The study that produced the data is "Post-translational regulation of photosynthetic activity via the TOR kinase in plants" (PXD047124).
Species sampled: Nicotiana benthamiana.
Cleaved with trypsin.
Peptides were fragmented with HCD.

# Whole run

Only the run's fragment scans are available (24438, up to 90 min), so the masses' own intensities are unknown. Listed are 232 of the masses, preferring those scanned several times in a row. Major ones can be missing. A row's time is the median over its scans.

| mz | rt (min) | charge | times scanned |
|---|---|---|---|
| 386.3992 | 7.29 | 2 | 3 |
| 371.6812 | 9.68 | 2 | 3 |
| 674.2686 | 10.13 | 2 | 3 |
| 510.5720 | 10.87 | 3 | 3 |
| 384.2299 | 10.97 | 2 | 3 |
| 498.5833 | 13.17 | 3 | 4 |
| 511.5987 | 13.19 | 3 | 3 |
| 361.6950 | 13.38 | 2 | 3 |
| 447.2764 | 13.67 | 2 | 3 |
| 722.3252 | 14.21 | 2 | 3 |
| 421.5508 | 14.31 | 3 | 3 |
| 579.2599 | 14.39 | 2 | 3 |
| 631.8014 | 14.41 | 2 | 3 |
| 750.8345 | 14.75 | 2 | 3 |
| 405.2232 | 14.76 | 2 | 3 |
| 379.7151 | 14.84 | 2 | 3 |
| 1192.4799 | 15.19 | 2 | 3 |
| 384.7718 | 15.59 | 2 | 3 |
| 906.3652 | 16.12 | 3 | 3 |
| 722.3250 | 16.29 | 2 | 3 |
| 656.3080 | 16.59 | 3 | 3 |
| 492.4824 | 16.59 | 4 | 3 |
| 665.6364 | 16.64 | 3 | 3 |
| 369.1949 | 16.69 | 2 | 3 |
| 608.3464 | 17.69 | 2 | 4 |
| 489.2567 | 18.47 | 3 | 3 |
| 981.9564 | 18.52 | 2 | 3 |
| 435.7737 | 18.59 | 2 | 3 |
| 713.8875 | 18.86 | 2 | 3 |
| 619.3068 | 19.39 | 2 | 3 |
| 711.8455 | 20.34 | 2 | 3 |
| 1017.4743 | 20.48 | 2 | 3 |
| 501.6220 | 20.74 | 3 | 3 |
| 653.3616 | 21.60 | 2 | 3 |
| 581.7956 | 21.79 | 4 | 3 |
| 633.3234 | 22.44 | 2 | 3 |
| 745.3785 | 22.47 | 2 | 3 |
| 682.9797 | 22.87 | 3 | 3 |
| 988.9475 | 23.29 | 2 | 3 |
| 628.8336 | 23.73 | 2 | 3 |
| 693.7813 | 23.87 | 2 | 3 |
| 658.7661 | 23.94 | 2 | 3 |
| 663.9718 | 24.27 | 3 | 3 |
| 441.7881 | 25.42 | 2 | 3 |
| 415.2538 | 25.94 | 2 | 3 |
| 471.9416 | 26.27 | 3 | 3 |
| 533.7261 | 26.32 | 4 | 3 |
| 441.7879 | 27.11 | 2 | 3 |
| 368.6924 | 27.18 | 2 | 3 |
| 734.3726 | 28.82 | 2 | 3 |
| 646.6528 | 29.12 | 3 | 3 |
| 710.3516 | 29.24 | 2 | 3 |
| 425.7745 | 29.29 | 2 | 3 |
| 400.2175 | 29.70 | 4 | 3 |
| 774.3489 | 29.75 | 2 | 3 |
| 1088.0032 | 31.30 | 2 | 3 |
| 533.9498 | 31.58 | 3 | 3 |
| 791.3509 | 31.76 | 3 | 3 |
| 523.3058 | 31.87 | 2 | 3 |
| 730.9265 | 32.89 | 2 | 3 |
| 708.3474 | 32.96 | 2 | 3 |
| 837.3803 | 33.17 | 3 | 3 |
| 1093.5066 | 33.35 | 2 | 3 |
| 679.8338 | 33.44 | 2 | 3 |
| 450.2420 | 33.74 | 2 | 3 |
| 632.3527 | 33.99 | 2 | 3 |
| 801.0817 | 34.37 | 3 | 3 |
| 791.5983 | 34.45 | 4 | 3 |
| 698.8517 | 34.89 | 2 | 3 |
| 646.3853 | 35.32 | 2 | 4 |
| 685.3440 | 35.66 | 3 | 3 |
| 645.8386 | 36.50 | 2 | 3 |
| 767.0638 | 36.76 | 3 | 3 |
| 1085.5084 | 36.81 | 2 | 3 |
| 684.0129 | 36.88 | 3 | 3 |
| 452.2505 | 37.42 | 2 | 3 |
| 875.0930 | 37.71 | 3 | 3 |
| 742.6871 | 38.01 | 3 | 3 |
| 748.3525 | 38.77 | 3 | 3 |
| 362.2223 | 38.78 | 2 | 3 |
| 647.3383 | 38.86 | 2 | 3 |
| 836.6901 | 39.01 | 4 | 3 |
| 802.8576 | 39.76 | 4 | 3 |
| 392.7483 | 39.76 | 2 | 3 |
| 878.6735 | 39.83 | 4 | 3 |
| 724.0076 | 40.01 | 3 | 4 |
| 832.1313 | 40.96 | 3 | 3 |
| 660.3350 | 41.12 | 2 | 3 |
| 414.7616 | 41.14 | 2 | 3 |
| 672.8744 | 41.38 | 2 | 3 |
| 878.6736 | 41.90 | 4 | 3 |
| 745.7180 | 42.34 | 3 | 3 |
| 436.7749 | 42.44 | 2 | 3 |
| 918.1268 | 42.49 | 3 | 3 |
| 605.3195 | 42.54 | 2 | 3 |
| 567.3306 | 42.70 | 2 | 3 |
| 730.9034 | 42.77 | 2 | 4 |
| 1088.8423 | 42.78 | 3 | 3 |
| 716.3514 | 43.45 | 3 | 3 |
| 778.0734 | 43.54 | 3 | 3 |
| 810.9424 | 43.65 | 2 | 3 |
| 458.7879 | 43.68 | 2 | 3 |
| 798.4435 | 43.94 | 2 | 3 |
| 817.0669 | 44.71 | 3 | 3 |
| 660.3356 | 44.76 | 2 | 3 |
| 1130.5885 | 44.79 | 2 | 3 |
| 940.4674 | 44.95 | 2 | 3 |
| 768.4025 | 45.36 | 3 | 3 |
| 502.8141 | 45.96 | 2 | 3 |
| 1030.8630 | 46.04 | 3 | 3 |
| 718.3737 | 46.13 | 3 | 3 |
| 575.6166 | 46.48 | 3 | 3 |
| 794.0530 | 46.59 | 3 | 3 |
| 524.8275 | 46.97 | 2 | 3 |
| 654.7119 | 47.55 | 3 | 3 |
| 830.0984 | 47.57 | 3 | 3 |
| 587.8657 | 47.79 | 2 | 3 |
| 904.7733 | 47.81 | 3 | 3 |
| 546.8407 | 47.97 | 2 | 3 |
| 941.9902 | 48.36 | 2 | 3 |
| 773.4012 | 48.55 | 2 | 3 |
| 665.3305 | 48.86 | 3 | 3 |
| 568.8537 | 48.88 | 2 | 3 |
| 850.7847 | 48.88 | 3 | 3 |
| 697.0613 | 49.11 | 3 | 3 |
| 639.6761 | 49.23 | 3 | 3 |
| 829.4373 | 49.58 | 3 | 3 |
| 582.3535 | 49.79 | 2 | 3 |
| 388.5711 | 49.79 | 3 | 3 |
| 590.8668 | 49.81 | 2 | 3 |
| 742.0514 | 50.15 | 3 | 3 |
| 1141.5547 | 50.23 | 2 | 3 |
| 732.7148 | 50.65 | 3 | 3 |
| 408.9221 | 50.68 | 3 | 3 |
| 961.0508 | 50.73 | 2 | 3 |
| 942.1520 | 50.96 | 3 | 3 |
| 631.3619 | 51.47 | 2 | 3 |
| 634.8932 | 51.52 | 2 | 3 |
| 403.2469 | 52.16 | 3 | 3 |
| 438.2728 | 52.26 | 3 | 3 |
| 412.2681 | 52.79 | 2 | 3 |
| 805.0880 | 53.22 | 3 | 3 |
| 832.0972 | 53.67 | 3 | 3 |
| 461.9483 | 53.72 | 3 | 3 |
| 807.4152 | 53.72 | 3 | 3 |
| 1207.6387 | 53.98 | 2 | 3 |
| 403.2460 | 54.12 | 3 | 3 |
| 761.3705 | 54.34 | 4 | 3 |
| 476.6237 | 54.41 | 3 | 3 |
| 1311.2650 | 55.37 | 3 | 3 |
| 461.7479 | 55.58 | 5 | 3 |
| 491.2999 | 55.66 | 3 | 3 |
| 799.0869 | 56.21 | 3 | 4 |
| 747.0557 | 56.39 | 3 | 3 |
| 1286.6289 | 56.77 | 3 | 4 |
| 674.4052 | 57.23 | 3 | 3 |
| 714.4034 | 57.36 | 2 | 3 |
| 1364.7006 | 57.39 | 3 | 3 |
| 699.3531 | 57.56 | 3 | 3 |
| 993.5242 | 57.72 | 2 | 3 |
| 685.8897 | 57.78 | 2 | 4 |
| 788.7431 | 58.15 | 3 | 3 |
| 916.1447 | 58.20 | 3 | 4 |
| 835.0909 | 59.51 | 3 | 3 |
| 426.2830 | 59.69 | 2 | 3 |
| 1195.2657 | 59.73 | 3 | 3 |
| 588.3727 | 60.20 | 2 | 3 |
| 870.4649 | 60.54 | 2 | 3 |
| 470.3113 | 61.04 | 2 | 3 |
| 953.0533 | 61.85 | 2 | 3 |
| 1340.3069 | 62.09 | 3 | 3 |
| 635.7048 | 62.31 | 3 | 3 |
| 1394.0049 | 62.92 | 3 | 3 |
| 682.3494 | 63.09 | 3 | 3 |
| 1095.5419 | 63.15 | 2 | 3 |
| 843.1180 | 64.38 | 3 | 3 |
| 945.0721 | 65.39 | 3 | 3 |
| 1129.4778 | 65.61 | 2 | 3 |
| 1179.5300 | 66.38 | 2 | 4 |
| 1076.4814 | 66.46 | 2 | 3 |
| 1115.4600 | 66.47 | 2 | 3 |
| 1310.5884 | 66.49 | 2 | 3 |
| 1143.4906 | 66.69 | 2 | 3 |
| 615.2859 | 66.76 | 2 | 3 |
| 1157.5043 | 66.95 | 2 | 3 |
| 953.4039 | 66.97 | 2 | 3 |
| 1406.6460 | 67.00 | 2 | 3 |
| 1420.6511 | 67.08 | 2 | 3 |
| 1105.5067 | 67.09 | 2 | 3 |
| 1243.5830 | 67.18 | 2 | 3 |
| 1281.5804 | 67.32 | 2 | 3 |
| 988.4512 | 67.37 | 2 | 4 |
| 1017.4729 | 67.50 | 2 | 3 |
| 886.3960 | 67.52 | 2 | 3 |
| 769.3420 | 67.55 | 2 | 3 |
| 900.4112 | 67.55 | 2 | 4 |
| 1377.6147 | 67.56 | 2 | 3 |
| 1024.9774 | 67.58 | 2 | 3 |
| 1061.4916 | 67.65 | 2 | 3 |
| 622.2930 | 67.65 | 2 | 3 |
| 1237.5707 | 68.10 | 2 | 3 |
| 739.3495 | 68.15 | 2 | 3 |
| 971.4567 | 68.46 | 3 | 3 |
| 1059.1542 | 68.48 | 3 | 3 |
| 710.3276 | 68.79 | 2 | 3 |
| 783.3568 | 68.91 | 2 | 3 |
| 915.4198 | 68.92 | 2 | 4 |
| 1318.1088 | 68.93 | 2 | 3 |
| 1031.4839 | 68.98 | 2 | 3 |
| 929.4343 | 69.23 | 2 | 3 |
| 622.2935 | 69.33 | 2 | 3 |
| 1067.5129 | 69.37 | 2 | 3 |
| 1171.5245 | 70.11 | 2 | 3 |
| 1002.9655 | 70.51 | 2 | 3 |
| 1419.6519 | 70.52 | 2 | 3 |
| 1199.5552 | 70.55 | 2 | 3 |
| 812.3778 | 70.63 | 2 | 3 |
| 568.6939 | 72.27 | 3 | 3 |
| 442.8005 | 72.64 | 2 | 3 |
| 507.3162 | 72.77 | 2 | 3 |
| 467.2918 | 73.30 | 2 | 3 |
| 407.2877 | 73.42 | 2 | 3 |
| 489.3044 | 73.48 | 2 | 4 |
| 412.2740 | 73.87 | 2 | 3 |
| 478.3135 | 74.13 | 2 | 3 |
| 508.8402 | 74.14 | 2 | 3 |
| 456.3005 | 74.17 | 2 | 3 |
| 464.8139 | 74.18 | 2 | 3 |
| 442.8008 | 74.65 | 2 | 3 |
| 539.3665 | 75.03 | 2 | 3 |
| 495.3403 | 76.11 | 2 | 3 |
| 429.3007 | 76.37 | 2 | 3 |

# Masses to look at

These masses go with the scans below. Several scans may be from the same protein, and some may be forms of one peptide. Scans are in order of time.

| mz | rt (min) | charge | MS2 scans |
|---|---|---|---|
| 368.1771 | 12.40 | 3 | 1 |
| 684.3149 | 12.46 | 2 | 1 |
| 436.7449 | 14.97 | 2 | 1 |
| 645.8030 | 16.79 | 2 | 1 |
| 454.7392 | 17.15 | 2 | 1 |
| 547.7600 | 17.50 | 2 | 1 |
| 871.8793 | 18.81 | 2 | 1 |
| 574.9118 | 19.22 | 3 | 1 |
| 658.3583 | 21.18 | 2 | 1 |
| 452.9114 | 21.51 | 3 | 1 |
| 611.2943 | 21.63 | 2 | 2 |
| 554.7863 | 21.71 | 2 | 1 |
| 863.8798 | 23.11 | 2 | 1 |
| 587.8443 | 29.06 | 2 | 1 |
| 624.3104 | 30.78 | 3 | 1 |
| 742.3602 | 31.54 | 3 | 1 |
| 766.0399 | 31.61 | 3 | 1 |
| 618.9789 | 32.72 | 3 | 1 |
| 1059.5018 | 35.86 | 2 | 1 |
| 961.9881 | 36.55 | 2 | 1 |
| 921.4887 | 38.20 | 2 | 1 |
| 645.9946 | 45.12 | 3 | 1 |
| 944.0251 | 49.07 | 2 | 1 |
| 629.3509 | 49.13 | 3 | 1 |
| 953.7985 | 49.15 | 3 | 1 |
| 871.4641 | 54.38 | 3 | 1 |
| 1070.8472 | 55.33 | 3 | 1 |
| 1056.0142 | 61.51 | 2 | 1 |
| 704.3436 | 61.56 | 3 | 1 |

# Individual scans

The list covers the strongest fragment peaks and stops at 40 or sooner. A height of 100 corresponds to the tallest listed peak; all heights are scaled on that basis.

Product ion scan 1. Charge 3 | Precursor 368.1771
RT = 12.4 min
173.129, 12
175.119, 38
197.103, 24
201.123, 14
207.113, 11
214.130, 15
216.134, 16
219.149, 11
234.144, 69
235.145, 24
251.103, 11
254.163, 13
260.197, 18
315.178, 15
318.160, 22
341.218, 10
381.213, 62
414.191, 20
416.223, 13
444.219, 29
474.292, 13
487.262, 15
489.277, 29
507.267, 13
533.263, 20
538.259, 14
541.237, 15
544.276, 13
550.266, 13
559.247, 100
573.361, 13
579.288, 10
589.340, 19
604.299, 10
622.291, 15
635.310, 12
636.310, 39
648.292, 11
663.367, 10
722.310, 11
Potential peptides: {"GRTEDYFSK": "99%"}
Source protein: Photosystem I subunit O-like isoform X1 (LOC104237017, A0A1U7XR26, Nicotiana sylvestris)
Fragment annotation:
234.144  y(2)
381.213  y(3)
544.276  y(4)
214.130  b(2)
315.178  b(3)
444.219  b(4)
559.247  b(5)
722.310  b(6)
216.134  y(2)-H2O
197.103  b(2)-NH3
541.237  b(5)-H2O
416.223  a(4)

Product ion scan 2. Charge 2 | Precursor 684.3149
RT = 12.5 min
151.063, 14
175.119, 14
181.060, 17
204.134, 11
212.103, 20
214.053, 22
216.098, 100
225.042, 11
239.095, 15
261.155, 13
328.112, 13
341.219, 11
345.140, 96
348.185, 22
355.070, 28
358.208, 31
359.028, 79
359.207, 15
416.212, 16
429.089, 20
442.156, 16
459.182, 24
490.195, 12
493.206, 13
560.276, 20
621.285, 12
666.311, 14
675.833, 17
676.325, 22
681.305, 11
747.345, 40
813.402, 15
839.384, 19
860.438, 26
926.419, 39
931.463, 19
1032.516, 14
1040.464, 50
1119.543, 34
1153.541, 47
Potential peptides: {"TM(ox)STALGATC(cam)PGGK": "90%"}
Source protein: a variant or close relative of Sorbitol dehydrogenase (LOC104248046, A0A1U7YKM8, Nicotiana sylvestris)
Fragment annotation:
204.134  y(2)
261.155  y(3)
358.208  y(4)
747.345  y(8)
860.438  y(9)
931.463  y(10)
1032.516  y(11)
1119.543  y(12)
560.276  y(12)++
621.285  b(6)
490.195  b(5)-H2O
212.103  int. PGG

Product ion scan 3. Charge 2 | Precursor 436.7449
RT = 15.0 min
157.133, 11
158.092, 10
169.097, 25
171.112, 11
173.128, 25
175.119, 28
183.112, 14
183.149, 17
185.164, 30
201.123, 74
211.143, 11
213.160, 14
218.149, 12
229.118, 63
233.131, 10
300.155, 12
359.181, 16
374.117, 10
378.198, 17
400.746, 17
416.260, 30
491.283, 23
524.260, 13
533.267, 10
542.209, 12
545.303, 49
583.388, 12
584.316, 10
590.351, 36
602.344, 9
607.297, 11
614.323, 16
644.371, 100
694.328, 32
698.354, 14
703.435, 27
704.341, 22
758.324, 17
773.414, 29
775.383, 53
Potential peptides: {"VEVEAIGR": "99%"}
Source protein: non-specific serine/threonine protein kinase (LOC104221673, A0A1U7WA30, Nicotiana sylvestris)
Fragment annotation:
175.119  y(1)
416.260  y(4)
545.303  y(5)
644.371  y(6)
773.414  y(7)
229.118  b(2)
158.092  y(1)-NH3
201.123  a(2)
171.112  int. IG
300.155  int. VEA

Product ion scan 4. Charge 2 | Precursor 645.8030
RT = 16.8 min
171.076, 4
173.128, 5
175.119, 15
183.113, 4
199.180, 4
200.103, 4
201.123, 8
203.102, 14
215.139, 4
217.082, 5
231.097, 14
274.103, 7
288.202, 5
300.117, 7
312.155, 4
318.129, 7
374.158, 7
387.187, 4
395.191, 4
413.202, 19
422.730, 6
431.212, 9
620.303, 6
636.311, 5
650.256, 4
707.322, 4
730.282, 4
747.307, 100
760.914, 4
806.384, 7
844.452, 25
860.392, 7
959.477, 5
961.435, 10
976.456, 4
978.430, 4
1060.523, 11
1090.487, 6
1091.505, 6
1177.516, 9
Potential peptides: {"ISETIPGC(cam)EER": "99%"}
Source protein: KH domain-containing protein At4g18375 (LOC104213134, A0A1U7VG98, Nicotiana sylvestris)
Fragment annotation:
175.119  y(1)
650.256  y(5)
747.307  y(6)
374.158  y(6)++
860.392  y(7)
961.435  y(8)
1090.487  y(9)
1177.516  y(10)
201.123  b(2)
431.212  b(4)
730.282  y(6)-NH3
183.113  b(2)-H2O
312.155  b(3)-H2O
413.202  b(4)-H2O
173.128  a(2)
203.102  int. ET-CO
215.139  int. TI
217.082  int. SE
231.097  int. ET
300.117  int. SET-H2O
318.129  int. SET

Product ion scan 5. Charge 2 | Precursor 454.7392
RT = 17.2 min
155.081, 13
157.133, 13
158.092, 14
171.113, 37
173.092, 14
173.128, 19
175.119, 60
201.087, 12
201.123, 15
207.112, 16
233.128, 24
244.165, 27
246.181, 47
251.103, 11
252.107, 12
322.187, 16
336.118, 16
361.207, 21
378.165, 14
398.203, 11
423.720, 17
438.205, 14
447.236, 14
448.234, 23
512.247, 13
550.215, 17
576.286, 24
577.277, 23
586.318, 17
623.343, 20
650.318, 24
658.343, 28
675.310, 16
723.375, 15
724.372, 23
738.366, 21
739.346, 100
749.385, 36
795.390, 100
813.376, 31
Potential peptides: {"IGDYVDVK": "99%"}
Source protein: a variant or close relative of 60S ribosomal protein L21-1-like (LOC104235115, A0A1U7XBS6, Nicotiana sylvestris)
Fragment annotation:
246.181  y(2)
361.207  y(3)
623.343  y(5)
738.366  y(6)
795.390  y(7)
398.203  y(7)++
171.113  b(2)
336.118  int. GDY
378.165  int. DYV

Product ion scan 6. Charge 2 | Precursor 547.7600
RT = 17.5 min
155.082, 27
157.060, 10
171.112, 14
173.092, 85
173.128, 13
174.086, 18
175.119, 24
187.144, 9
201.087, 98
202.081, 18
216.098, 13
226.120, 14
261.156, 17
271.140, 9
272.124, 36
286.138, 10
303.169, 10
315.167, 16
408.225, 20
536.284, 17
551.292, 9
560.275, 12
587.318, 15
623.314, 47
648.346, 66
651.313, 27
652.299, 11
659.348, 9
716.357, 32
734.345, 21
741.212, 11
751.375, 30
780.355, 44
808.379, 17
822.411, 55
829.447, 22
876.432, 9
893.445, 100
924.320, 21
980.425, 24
Potential peptides: {"NSLEDLM(ox)TR": "99%"}
Source protein: Probable WRKY transcription factor 26 isoform X1 (LOC104244191, A0A1U7Y0Z9, Nicotiana sylvestris)
Fragment annotation:
175.119  y(1)
536.284  y(4)
651.313  y(5)
780.355  y(6)
893.445  y(7)
202.081  b(2)
315.167  b(3)
587.318  y(5)-CH4SO
716.357  y(6)-CH4SO
829.447  y(7)-CH4SO
174.086  a(2)

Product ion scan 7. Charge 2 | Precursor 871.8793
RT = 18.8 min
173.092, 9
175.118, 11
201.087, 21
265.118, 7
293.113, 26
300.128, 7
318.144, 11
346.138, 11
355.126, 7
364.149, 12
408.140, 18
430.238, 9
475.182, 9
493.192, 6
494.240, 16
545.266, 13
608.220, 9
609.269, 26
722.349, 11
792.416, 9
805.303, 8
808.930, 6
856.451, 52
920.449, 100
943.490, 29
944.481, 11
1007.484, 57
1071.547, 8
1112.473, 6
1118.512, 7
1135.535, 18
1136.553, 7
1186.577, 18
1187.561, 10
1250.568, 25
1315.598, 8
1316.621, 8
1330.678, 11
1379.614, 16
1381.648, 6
Potential peptides: {"EAYEDQSPTIDATM(ox)R": "99%"}
Source protein: KH domain-containing protein At4g18375 (LOC104213134, A0A1U7VG98, Nicotiana sylvestris)
Fragment annotation:
175.118  y(1)
494.240  y(4)
609.269  y(5)
722.349  y(6)
920.449  y(8)
1007.484  y(9)
1135.535  y(10)
1250.568  y(11)
1379.614  y(12)
201.087  b(2)
364.149  b(3)
493.192  b(4)
608.220  b(5)
430.238  y(4)-CH4SO
545.266  y(5)-CH4SO
856.451  y(8)-CH4SO
943.490  y(9)-CH4SO
1071.547  y(10)-CH4SO
1118.512  y(10)-NH3
1186.577  y(11)-CH4SO
346.138  b(3)-H2O
475.182  b(4)-H2O
805.303  b(7)-H2O
173.092  a(2)
265.118  int. YE-CO
293.113  int. YE
408.140  int. YED

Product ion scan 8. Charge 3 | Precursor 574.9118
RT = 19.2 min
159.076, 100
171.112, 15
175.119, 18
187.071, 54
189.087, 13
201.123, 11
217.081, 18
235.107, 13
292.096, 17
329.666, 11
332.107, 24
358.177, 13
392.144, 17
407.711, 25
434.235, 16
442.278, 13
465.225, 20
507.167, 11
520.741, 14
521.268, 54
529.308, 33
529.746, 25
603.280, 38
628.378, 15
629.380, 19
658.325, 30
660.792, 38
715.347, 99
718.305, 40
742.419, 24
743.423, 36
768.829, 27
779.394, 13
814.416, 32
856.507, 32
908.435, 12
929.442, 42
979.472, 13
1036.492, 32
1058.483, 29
Potential peptides: {"DATDDFEDVGHSTSAR": "99%"}
Source protein: a variant or close relative of Cytochrome b5 (P49098, Nicotiana tabacum)
Fragment annotation:
175.119  y(1)
434.235  y(4)
521.268  y(5)
658.325  y(6)
329.666  y(6)++
715.347  y(7)
358.177  y(7)++
814.416  y(8)
407.711  y(8)++
929.442  y(9)
465.225  y(9)++
1058.483  y(10)
529.746  y(10)++
603.280  y(11)++
660.792  y(12)++
718.305  y(13)++
768.829  y(14)++
187.071  b(2)
520.741  y(10)-H2O++
159.076  a(2)
189.087  int. ST
217.081  int. TD
332.107  int. TDD
392.144  int. DFE

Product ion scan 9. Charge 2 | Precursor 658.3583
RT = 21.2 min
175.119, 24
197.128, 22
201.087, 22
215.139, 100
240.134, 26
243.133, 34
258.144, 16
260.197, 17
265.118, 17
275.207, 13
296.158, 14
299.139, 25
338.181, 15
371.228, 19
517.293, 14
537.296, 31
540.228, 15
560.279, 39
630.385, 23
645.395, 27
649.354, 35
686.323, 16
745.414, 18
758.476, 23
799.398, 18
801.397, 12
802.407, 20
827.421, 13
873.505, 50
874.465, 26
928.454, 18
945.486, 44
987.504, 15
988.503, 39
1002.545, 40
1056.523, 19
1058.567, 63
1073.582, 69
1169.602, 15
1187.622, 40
Potential peptides: {"KELAEDIEQLK": "99%"}
Source protein: Protein CURVATURE THYLAKOID 1A, chloroplastic (LOC104222951, A0A1U7VXT6, Nicotiana sylvestris)
Fragment annotation:
260.197  y(2)
517.293  y(4)
630.385  y(5)
745.414  y(6)
874.465  y(7)
945.486  y(8)
1058.567  y(9)
1187.622  y(10)
258.144  b(2)
371.228  b(3)
686.323  b(6)
928.454  b(8)
1056.523  b(9)
1169.602  b(10)
240.134  b(2)-H2O
649.354  prec-H2O++

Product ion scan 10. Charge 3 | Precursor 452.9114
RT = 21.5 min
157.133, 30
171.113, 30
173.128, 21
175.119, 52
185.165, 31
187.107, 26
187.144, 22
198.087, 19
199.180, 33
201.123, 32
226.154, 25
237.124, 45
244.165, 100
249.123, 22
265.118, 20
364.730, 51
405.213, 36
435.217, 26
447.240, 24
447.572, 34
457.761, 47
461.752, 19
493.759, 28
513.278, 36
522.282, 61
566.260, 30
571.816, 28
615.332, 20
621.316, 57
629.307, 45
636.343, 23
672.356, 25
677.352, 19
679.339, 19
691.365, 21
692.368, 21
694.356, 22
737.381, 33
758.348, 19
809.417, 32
Potential peptides: {"GLTYLHEGLEPK": "99%"}
Source protein: non-specific serine/threonine protein kinase (LOC104221673, A0A1U7WA30, Nicotiana sylvestris)
Fragment annotation:
244.165  y(2)
187.107  y(3)++
672.356  y(6)
809.417  y(7)
405.213  y(7)++
461.752  y(8)++
171.113  b(2)
226.154  y(2)-H2O
447.240  prec-NH3+++
447.572  prec-NH3+++ iso1

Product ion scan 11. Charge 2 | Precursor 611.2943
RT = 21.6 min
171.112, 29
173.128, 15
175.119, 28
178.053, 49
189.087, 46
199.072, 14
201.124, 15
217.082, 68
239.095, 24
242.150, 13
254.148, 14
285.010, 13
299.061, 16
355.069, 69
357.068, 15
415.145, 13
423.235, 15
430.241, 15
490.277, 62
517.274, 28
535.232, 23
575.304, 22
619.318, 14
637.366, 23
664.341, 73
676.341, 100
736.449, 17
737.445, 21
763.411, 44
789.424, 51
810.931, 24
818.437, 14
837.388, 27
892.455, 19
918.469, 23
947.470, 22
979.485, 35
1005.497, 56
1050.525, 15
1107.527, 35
Potential peptides: {"SESELGEPFAR": "90%"}
Source protein: 26S proteasome non-ATPase regulatory subunit 2 homolog (LOC104242380, A0A1U7Y8Z4, Nicotiana sylvestris)
Fragment annotation:
175.119  y(1)
490.277  y(4)
619.318  y(5)
676.341  y(6)
789.424  y(7)
918.469  y(8)
1005.497  y(9)
217.082  b(2)
199.072  b(2)-H2O
415.145  b(4)-H2O
189.087  a(2)

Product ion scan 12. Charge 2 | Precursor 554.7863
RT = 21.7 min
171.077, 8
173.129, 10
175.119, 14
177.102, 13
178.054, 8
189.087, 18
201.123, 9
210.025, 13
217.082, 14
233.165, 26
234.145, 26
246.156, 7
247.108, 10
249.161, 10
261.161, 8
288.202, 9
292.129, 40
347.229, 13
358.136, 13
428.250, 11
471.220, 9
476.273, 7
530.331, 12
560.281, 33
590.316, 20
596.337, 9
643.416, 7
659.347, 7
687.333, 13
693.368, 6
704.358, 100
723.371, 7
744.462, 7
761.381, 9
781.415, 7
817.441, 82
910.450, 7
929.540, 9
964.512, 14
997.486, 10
Potential peptides: {"SGFLNNELSK": "99%"}
Source protein: non-specific serine/threonine protein kinase (LOC104221673, A0A1U7WA30, Nicotiana sylvestris)
Fragment annotation:
234.145  y(2)
347.229  y(3)
476.273  y(4)
590.316  y(5)
704.358  y(6)
817.441  y(7)
964.512  y(8)
292.129  b(3)
687.333  y(6)-NH3
173.129  int. LS-CO
201.123  int. LS
233.165  int. FL-CO
261.161  int. FL
358.136  int. NNE
471.220  int. LNNE

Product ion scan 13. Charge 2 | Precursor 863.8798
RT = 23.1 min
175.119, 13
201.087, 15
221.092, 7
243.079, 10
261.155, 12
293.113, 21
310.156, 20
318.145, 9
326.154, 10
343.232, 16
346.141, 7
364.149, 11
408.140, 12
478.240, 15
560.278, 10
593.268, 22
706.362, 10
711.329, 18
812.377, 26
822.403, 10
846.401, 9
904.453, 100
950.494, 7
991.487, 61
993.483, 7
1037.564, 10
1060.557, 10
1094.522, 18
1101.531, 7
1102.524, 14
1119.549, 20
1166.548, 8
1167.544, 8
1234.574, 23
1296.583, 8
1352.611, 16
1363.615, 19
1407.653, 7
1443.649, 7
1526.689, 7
Relative to scan 7, the neutral mass is about 16.00 Da lighter. The peaks in common include that scan's b(2), b(3) and y(1). Moved by the same mass: scan 7's y(4) to 478.240, y(5) to 593.268, y(6) to 706.362, y(8) to 904.453, y(9) to 991.487.
Potential peptides: {"EAYEDQSPTIDATMR": "99%"}
Source protein: KH domain-containing protein At4g18375 (LOC104213134, A0A1U7VG98, Nicotiana sylvestris)
Fragment annotation:
175.119  y(1)
478.240  y(4)
593.268  y(5)
706.362  y(6)
904.453  y(8)
991.487  y(9)
1119.549  y(10)
560.278  y(10)++
1234.574  y(11)
1363.615  y(12)
1526.689  y(13)
201.087  b(2)
364.149  b(3)
1101.531  y(10)-H2O
1102.524  y(10)-NH3
346.141  b(3)-H2O
293.113  int. YE
408.140  int. YED

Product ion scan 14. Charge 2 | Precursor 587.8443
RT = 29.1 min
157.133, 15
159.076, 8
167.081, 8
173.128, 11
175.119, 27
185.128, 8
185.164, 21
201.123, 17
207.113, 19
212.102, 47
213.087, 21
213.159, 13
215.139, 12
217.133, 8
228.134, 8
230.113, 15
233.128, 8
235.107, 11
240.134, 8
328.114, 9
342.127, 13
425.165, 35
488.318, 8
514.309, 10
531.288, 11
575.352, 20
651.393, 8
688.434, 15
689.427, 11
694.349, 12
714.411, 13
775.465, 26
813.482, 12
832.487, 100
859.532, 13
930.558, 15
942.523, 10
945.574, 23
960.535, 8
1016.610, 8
Potential peptides: {"GTALGSLSLVTR": "99%"}
Source protein: Homogentisate solanesyltransferase, chloroplastic (LOC104244646, A0A1U7YGQ3, Nicotiana sylvestris)
Fragment annotation:
175.119  y(1)
488.318  y(4)
575.352  y(5)
688.434  y(6)
775.465  y(7)
832.487  y(8)
945.574  y(9)
1016.610  y(10)
159.076  b(2)
230.113  b(3)
212.102  b(3)-H2O
157.133  int. AL-CO
173.128  int. SL-CO
185.128  int. AL
185.164  int. LV-CO
201.123  int. SL
213.159  int. LV

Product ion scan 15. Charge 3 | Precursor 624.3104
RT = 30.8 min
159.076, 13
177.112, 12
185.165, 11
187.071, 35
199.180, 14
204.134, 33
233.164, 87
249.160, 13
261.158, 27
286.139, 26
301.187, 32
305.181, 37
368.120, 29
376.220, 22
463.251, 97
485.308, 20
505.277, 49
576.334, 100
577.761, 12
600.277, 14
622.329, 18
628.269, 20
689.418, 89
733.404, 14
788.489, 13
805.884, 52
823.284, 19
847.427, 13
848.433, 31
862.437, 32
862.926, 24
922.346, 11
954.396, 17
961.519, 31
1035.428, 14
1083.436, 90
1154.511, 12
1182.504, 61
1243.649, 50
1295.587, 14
Potential peptides: {"FLDDHPGGDEVLLSATGK": "99%"}
Source protein: Cytochrome b5 (P49098, Nicotiana tabacum)
Fragment annotation:
204.134  y(2)
305.181  y(3)
376.220  y(4)
463.251  y(5)
576.334  y(6)
689.418  y(7)
788.489  y(8)
1243.649  y(13)
622.329  y(13)++
805.884  y(16)++
261.158  b(2)
628.269  b(5)
954.396  b(9)
1083.436  b(10)
1182.504  b(11)
1295.587  b(12)
233.164  a(2)
600.277  a(5)
1154.511  a(11)
159.076  int. SA
368.120  int. DDH

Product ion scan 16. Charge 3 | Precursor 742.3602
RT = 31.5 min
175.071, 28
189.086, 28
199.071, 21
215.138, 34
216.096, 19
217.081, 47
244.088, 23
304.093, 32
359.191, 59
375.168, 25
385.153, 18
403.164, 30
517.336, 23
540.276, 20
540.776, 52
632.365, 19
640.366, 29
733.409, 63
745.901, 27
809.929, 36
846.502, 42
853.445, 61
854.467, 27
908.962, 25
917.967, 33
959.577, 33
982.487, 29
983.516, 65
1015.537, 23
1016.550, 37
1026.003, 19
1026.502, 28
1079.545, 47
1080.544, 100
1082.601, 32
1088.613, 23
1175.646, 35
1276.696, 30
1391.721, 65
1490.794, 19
Potential peptides: {"SSSEESGAVDTSELLTDLKEK": "99%"}
Source protein: Protein CURVATURE THYLAKOID 1A, chloroplastic (LOC104222951, A0A1U7VXT6, Nicotiana sylvestris)
Fragment annotation:
517.336  y(4)
632.365  y(5)
733.409  y(6)
959.577  y(8)
1088.613  y(9)
1175.646  y(10)
1276.696  y(11)
1391.721  y(12)
1490.794  y(13)
745.901  y(13)++
809.929  y(15)++
853.445  y(16)++
917.967  y(17)++
982.487  y(18)++
1026.003  y(19)++
175.071  b(2)
908.962  y(17)-H2O++
189.086  int. TS
199.071  int. SE-H2O
215.138  int. LT
216.096  int. SGA
217.081  int. SE
1026.502  y(19)++ iso1

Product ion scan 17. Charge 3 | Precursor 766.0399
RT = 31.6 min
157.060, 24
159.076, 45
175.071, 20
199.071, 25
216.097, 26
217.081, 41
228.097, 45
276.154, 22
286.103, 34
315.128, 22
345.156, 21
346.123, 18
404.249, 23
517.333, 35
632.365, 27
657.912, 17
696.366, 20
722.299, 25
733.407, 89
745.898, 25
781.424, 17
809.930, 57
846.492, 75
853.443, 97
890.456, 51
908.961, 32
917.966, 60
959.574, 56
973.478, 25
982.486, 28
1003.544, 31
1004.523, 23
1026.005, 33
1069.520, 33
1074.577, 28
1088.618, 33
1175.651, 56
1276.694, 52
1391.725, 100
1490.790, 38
Against scan 16, this peptide measures about 71.04 Da heavier. Shared peaks include scan 16's y(12), y(13), y(13)++, y(15)++, y(16)++, y(17)++, y(18)++ and y(19)++.
Potential peptides: {"ASSSEESGAVDTSELLTDLKEK": "99%"}
Source protein: Protein CURVATURE THYLAKOID 1A, chloroplastic (LOC104222951, A0A1U7VXT6, Nicotiana sylvestris)
Fragment annotation:
276.154  y(2)
404.249  y(3)
517.333  y(4)
632.365  y(5)
733.407  y(6)
846.492  y(7)
959.574  y(8)
1088.618  y(9)
1175.651  y(10)
1276.694  y(11)
1391.725  y(12)
696.366  y(12)++
1490.790  y(13)
745.898  y(13)++
781.424  y(14)++
809.930  y(15)++
853.443  y(16)++
917.966  y(17)++
982.486  y(18)++
1026.005  y(19)++
1069.520  y(20)++
159.076  b(2)
908.961  y(17)-H2O++
973.478  y(18)-H2O++
228.097  b(3)-H2O
315.128  b(4)-H2O
157.060  int. SS-H2O
175.071  int. SS
199.071  int. SE-H2O
216.097  int. SGA
217.081  int. SE
346.123  int. SEE

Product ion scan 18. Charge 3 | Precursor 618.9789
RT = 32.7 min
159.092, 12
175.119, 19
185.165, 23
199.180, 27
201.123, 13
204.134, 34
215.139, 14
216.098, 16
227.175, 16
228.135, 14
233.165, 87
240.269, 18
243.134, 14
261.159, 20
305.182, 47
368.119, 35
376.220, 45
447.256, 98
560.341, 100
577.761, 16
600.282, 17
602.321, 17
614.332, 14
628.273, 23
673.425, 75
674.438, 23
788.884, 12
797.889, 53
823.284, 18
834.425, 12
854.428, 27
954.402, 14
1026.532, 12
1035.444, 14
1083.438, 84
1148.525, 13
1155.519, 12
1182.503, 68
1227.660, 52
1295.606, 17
Potential peptides: {"FLDDHPGGDEVLLAATGK": "99%"}
Source protein: a variant or close relative of Cytochrome b5 (P49098, Nicotiana tabacum)
Fragment annotation:
204.134  y(2)
305.182  y(3)
376.220  y(4)
447.256  y(5)
560.341  y(6)
673.425  y(7)
1227.660  y(13)
614.332  y(13)++
797.889  y(16)++
854.428  y(17)++
261.159  b(2)
628.273  b(5)
954.402  b(9)
1083.438  b(10)
1182.503  b(11)
788.884  y(16)-H2O++
233.165  a(2)
199.180  int. LL-CO
227.175  int. LL
368.119  int. DDH

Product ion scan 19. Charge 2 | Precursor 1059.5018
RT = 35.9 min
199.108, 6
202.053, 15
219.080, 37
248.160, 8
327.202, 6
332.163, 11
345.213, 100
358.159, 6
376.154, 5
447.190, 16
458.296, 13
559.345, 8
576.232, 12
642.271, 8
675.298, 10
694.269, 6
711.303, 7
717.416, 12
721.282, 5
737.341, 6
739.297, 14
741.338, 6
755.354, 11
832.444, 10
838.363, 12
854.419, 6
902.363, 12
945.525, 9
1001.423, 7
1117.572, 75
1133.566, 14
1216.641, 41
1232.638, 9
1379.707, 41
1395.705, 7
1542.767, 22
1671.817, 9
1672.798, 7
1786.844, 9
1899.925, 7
Potential peptides: {"AM(ox)LDEYYVGDIDSATIPTK": "99%"}
Source protein: Cytochrome b5 (P49098, Nicotiana tabacum)
Fragment annotation:
248.160  y(2)
345.213  y(3)
458.296  y(4)
559.345  y(5)
717.416  y(7)
832.444  y(8)
945.525  y(9)
1117.572  y(11)
1216.641  y(12)
1379.707  y(13)
1542.767  y(14)
1671.817  y(15)
1786.844  y(16)
1899.925  y(17)
219.080  b(2)
332.163  b(3)
447.190  b(4)
576.232  b(5)
739.297  b(6)
902.363  b(7)
1001.423  b(8)
327.202  y(3)-H2O
675.298  b(6)-CH4SO
721.282  b(6)-H2O
838.363  b(7)-CH4SO
711.303  a(6)
199.108  int. PT
358.159  int. LDE
376.154  int. M(ox)LD

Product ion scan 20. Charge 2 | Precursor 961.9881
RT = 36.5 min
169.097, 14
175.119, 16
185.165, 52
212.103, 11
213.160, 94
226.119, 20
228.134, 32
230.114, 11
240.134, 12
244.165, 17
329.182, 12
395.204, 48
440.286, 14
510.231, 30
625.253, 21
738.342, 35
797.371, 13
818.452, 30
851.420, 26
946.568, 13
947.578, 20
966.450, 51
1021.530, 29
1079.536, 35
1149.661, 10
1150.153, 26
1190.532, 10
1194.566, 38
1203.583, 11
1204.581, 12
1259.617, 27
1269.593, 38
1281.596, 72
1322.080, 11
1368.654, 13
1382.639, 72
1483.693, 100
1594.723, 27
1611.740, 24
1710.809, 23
Potential peptides: {"IVVQTTSDIDILDDGYR": "99%"}
Source protein: Probable WRKY transcription factor 26 isoform X1 (LOC104244191, A0A1U7Y0Z9, Nicotiana sylvestris)
Fragment annotation:
175.119  y(1)
395.204  y(3)
510.231  y(4)
625.253  y(5)
738.342  y(6)
851.420  y(7)
966.450  y(8)
1079.536  y(9)
1194.566  y(10)
1281.596  y(11)
1382.639  y(12)
1483.693  y(13)
1611.740  y(14)
1710.809  y(15)
213.160  b(2)
440.286  b(4)
1594.723  y(14)-NH3
797.371  y(14)-H2O++
185.165  a(2)
212.103  int. QT-H2O
228.134  int. VQ
230.114  int. QT
329.182  int. VQT

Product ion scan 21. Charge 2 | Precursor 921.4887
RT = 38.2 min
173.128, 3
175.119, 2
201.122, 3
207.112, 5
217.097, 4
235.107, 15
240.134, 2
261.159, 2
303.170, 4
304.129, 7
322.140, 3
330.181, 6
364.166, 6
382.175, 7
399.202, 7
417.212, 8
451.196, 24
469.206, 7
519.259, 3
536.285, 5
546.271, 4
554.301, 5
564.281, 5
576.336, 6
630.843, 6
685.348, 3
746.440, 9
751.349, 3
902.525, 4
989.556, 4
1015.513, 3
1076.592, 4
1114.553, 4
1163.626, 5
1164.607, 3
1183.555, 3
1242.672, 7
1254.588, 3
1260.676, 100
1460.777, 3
Potential peptides: {"FSFSIPSSSGVGITATGVK": "99%"}
Source protein: Voltage-dependent anion-selective channel protein (LOC104244534, A0A1U7YHH9, Nicotiana sylvestris)
Fragment annotation:
576.336  y(6)
746.440  y(8)
902.525  y(10)
989.556  y(11)
1076.592  y(12)
1163.626  y(13)
1260.676  y(14)
630.843  y(14)++
1460.777  y(16)
235.107  b(2)
382.175  b(3)
469.206  b(4)
1242.672  y(14)-H2O
217.097  b(2)-H2O
364.166  b(3)-H2O
451.196  b(4)-H2O
564.281  b(5)-H2O
207.112  a(2)
173.128  int. SI-CO
201.122  int. SI
304.129  int. SFS-H2O
322.140  int. SFS

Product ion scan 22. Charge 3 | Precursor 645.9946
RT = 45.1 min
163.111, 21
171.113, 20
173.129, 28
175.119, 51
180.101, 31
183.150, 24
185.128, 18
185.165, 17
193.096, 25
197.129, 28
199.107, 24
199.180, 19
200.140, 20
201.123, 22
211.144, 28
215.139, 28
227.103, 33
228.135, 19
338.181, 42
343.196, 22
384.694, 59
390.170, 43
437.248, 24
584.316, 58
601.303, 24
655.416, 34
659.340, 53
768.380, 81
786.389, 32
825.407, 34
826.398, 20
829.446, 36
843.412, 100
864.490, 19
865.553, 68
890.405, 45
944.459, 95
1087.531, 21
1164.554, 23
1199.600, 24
Potential peptides: {"IM(ox)ELVGLGYTGW(ox)FVYR": "75%"}
Source protein: Protein CURVATURE THYLAKOID 1A, chloroplastic (LOC104222951, A0A1U7VXT6, Nicotiana sylvestris), if the peptide is right
Fragment annotation:
175.119  y(1)
338.181  y(2)
437.248  y(3)
584.316  y(4)
786.389  y(5)
843.412  y(6)
944.459  y(7)
1164.554  y(9)
390.170  b(3)
659.340  b(6)
829.446  b(8)
197.129  b(2)-CH4SO
171.113  int. GL
228.135  int. GLG

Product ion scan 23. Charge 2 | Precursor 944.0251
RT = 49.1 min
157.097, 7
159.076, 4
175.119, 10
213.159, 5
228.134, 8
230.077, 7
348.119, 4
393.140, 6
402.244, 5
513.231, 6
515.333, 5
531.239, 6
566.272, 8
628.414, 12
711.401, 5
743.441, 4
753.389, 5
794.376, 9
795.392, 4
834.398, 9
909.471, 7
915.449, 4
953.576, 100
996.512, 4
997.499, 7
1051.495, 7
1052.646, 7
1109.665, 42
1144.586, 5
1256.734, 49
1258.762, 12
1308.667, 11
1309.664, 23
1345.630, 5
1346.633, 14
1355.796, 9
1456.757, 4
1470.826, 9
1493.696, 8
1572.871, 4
Potential peptides: {"GVASTDVFGVPIDILVQR as its M+1 isotope": "99%"}
Source protein: Uncharacterized Rho GTPase-activating protein At5g61530 (LOC104216851, A0A1U7VTP0, Nicotiana sylvestris)
Fragment annotation:
175.119  y(1)
402.244  y(3)
515.333  y(4)
628.414  y(5)
743.441  y(6)
953.576  y(8)
1052.646  y(9)
1109.665  y(10)
1256.734  y(11)
1355.796  y(12)
1470.826  y(13)
157.097  b(2)
228.134  b(3)
531.239  b(6)
834.398  b(9)
513.231  b(6)-H2O
915.449  b(10)-H2O
159.076  int. AS
213.159  int. LV

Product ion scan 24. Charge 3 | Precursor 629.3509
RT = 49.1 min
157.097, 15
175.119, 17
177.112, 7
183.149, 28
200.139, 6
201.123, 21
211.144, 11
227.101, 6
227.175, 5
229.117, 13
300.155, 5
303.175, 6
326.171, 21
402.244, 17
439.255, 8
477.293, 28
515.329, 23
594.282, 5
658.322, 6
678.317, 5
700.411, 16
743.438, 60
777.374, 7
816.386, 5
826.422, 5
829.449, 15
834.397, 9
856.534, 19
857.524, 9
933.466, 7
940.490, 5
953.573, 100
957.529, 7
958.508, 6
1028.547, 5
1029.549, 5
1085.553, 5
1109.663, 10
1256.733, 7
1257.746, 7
Potential peptides: {"GVASTDVFGVPIDILVQR": "99%"}
Source protein: Uncharacterized Rho GTPase-activating protein At5g61530 (LOC104216851, A0A1U7VTP0, Nicotiana sylvestris)
Fragment annotation:
175.119  y(1)
303.175  y(2)
402.244  y(3)
515.329  y(4)
743.438  y(6)
953.573  y(8)
477.293  y(8)++
1109.663  y(10)
1256.733  y(11)
157.097  b(2)
777.374  b(8)
834.397  b(9)
933.466  b(10)
816.386  b(9)-H2O
200.139  a(3)
183.149  int. PI-CO
201.123  int. ID-CO
211.144  int. PI
227.175  int. IL
229.117  int. ID
326.171  int. PID
439.255  int. PIDI
1257.746  y(11) iso1

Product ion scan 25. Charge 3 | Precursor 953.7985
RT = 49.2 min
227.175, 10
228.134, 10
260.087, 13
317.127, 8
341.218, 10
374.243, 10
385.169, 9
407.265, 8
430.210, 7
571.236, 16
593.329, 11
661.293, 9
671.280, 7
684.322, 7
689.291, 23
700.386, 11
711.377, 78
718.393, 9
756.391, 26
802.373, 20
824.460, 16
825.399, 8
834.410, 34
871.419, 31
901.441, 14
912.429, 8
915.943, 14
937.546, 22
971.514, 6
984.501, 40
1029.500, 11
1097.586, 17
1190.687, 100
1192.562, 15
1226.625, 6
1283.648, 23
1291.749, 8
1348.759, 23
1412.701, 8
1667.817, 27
Potential peptides: unknown

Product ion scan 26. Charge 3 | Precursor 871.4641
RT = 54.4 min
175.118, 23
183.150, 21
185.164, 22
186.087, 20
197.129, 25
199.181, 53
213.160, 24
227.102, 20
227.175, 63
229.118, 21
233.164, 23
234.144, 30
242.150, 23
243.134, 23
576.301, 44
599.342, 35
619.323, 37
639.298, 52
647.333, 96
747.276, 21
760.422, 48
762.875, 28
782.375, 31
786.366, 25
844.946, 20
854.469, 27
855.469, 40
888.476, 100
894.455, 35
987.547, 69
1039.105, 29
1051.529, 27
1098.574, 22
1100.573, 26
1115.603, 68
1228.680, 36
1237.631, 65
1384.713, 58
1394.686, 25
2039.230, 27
Potential peptides: {"ILLDGSPESPVEFIQVQIANVESK": "90%"}
Source protein: D-3-phosphoglycerate dehydrogenase (LOC104210880, A0A1U7UZI5, Nicotiana sylvestris)
Fragment annotation:
234.144  y(2)
576.301  y(5)
647.333  y(6)
760.422  y(7)
888.476  y(8)
987.547  y(9)
1115.603  y(10)
1228.680  y(11)
227.175  b(2)
599.342  b(6)
1237.631  b(12)
1384.713  b(13)
1098.574  y(10)-NH3
894.455  b(9)-H2O
199.181  a(2)
186.087  int. AN
197.129  int. PV
227.102  int. PE
229.118  int. LD
242.150  int. IQ
639.298  int. PESPVE

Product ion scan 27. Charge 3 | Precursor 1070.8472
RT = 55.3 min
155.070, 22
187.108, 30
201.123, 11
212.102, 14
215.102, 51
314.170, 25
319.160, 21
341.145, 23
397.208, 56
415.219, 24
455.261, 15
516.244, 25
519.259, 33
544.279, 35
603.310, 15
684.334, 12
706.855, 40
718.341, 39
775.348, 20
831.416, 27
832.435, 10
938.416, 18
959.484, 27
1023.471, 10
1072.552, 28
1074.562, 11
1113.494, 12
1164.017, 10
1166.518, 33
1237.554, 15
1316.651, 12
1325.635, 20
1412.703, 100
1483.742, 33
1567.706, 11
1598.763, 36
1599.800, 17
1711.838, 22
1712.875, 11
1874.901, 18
Potential peptides: {"DVVTFPGFVDC(cam)VYLDAPNELQLDNGLGDK": "99%"}
Source protein: glucose-6-phosphate 1-epimerase (LOC104240610, A0A1U7Y3F0, Nicotiana sylvestris)
Fragment annotation:
319.160  y(3)
603.310  y(6)
718.341  y(7)
831.416  y(8)
959.484  y(9)
1072.552  y(10)
1412.703  y(13)
706.855  y(13)++
1483.742  y(14)
1598.763  y(15)
1711.838  y(16)
1874.901  y(17)
215.102  b(2)
314.170  b(3)
415.219  b(4)
1237.554  b(11)
397.208  b(4)-H2O
544.279  b(5)-H2O
187.108  a(2)
201.123  int. VT
212.102  int. PN
341.145  int. PNE
516.244  int. PGFVD

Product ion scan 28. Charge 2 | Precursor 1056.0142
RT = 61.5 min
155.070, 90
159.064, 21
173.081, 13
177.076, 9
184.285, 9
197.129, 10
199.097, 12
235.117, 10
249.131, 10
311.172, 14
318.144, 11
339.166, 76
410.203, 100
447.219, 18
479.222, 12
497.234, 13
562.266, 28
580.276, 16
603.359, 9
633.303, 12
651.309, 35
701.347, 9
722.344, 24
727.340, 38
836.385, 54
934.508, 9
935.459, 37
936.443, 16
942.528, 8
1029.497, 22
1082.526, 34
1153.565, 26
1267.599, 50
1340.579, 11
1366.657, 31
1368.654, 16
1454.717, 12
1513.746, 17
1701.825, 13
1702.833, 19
Potential peptides: {"(pyro)-QNLASTFVNAFVNAGFGQDK": "99%"}
Source protein: 26S proteasome non-ATPase regulatory subunit 2 homolog (LOC104242380, A0A1U7Y8Z4, Nicotiana sylvestris)
Fragment annotation:
447.219  y(4)
651.309  y(6)
722.344  y(7)
836.385  y(8)
935.459  y(9)
1082.526  y(10)
1153.565  y(11)
1267.599  y(12)
1513.746  y(14)
1701.825  y(16)
339.166  b(3)
410.203  b(4)
497.234  b(5)
1029.497  b(10)
633.303  y(6)-H2O
479.222  b(5)-H2O
580.276  b(6)-H2O
727.340  b(7)-H2O
311.172  a(3)
1702.833  y(16) iso1

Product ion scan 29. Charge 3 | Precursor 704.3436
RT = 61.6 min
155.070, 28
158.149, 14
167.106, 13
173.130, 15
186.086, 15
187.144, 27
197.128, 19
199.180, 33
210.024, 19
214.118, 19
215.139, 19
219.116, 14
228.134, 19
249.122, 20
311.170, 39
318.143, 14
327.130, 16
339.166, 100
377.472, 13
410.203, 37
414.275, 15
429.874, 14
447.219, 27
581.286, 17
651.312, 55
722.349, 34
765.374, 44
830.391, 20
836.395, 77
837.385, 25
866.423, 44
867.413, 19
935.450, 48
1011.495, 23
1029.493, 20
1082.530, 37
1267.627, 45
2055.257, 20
The same neutral mass as scan 28, at another charge and at about the same time. The peaks in common include scan 28's b(4), b(10), y(4), y(6), y(7), y(8), y(9) and y(10).
Potential peptides: {"(pyro)-QNLASTFVNAFVNAGFGQDK": "90%"}
Source protein: 26S proteasome non-ATPase regulatory subunit 2 homolog (LOC104242380, A0A1U7Y8Z4, Nicotiana sylvestris)
Fragment annotation:
447.219  y(4)
651.312  y(6)
722.349  y(7)
836.395  y(8)
935.450  y(9)
1082.530  y(10)
1267.627  y(12)
339.166  b(3)
410.203  b(4)
1029.493  b(10)
1011.495  b(10)-H2O
311.170  a(3)
186.086  int. NA
214.118  int. VN
228.134  int. NL
249.122  int. TF

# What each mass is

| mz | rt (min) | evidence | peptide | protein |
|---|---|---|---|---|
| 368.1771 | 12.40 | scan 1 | GRTEDYFSK | Photosystem I subunit O-like isoform X1 (A0A1U7XR26) |
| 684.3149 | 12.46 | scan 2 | TM(ox)STALGATC(cam)PGGK | a variant or close relative of Sorbitol dehydrogenase (A0A1U7YKM8) |
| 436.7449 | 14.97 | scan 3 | VEVEAIGR | non-specific serine/threonine protein kinase (A0A1U7WA30) |
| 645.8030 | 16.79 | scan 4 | ISETIPGC(cam)EER | KH domain-containing protein At4g18375 (A0A1U7VG98) |
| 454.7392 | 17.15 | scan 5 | IGDYVDVK | a variant or close relative of 60S ribosomal protein L21-1-like (A0A1U7XBS6) |
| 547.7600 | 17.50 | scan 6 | NSLEDLM(ox)TR | Probable WRKY transcription factor 26 isoform X1 (A0A1U7Y0Z9) |
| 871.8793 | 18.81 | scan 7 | EAYEDQSPTIDATM(ox)R | KH domain-containing protein At4g18375 (A0A1U7VG98) |
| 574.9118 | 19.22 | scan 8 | DATDDFEDVGHSTSAR | a variant or close relative of Cytochrome b5 (P49098) |
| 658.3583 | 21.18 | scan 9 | KELAEDIEQLK | Protein CURVATURE THYLAKOID 1A, chloroplastic (A0A1U7VXT6) |
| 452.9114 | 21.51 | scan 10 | GLTYLHEGLEPK | non-specific serine/threonine protein kinase (A0A1U7WA30) |
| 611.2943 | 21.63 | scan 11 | SESELGEPFAR | 26S proteasome non-ATPase regulatory subunit 2 homolog (A0A1U7Y8Z4) |
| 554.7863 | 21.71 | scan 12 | SGFLNNELSK | non-specific serine/threonine protein kinase (A0A1U7WA30) |
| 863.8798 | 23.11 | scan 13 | EAYEDQSPTIDATMR | KH domain-containing protein At4g18375 (A0A1U7VG98) |
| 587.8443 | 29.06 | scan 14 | GTALGSLSLVTR | Homogentisate solanesyltransferase, chloroplastic (A0A1U7YGQ3) |
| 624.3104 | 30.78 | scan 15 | FLDDHPGGDEVLLSATGK | Cytochrome b5 (P49098) |
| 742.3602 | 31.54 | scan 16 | SSSEESGAVDTSELLTDLKEK | Protein CURVATURE THYLAKOID 1A, chloroplastic (A0A1U7VXT6) |
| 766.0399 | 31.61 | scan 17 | ASSSEESGAVDTSELLTDLKEK | Protein CURVATURE THYLAKOID 1A, chloroplastic (A0A1U7VXT6) |
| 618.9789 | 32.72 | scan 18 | FLDDHPGGDEVLLAATGK | a variant or close relative of Cytochrome b5 (P49098) |
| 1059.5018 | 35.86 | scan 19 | AM(ox)LDEYYVGDIDSATIPTK | Cytochrome b5 (P49098) |
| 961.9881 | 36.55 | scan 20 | IVVQTTSDIDILDDGYR | Probable WRKY transcription factor 26 isoform X1 (A0A1U7Y0Z9) |
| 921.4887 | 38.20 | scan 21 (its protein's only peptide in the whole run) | FSFSIPSSSGVGITATGVK | Voltage-dependent anion-selective channel protein (A0A1U7YHH9) (rests on one peptide) |
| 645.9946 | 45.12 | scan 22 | IM(ox)ELVGLGYTGW(ox)FVYR (uncertain) | Protein CURVATURE THYLAKOID 1A, chloroplastic (A0A1U7VXT6), if the peptide is right |
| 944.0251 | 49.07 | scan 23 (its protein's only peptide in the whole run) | GVASTDVFGVPIDILVQR as its M+1 isotope | Uncharacterized Rho GTPase-activating protein At5g61530 (A0A1U7VTP0) (rests on one peptide) |
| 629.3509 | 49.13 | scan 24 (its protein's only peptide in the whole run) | GVASTDVFGVPIDILVQR | Uncharacterized Rho GTPase-activating protein At5g61530 (A0A1U7VTP0) (rests on one peptide) |
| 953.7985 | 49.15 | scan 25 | unlabelled | - |
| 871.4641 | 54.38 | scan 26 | ILLDGSPESPVEFIQVQIANVESK | D-3-phosphoglycerate dehydrogenase (A0A1U7UZI5) |
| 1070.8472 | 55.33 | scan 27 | DVVTFPGFVDC(cam)VYLDAPNELQLDNGLGDK | glucose-6-phosphate 1-epimerase (A0A1U7Y3F0) |
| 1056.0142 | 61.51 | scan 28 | (pyro)-QNLASTFVNAFVNAGFGQDK | 26S proteasome non-ATPase regulatory subunit 2 homolog (A0A1U7Y8Z4) |
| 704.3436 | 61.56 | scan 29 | (pyro)-QNLASTFVNAFVNAGFGQDK | 26S proteasome non-ATPase regulatory subunit 2 homolog (A0A1U7Y8Z4) |

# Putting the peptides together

- Scans 3, 10 and 12: 3 peptides of non-specific serine/threonine protein kinase (LOC104221673, A0A1U7WA30, Nicotiana sylvestris). These scans cover residues 2-11, 221-228 and 288-299 of its 513 residues.
- Scans 4, 7 and 13: 2 peptides of KH domain-containing protein At4g18375 (LOC104213134, A0A1U7VG98, Nicotiana sylvestris). These scans cover residues 78-88 and 325-339 of its 533 residues.
- Scans 6 and 20: 2 peptides of Probable WRKY transcription factor 26 isoform X1 (LOC104244191, A0A1U7Y0Z9, Nicotiana sylvestris). These scans cover residues 163-171 and 379-395 of its 560 residues.
- Scans 8, 15, 18 and 19: 4 peptides of Cytochrome b5 (P49098, Nicotiana tabacum) or of its close relatives.
- Scans 9, 16 and 17: 3 peptides of Protein CURVATURE THYLAKOID 1A, chloroplastic (LOC104222951, A0A1U7VXT6, Nicotiana sylvestris). These scans cover residues 66-87 and 151-161 of its 168 residues. Scan 22 may belong here too.
- Scans 11, 28 and 29: 2 peptides of 26S proteasome non-ATPase regulatory subunit 2 homolog (LOC104242380, A0A1U7Y8Z4, Nicotiana sylvestris). These scans cover residues 375-394 and 559-569 of its 900 residues.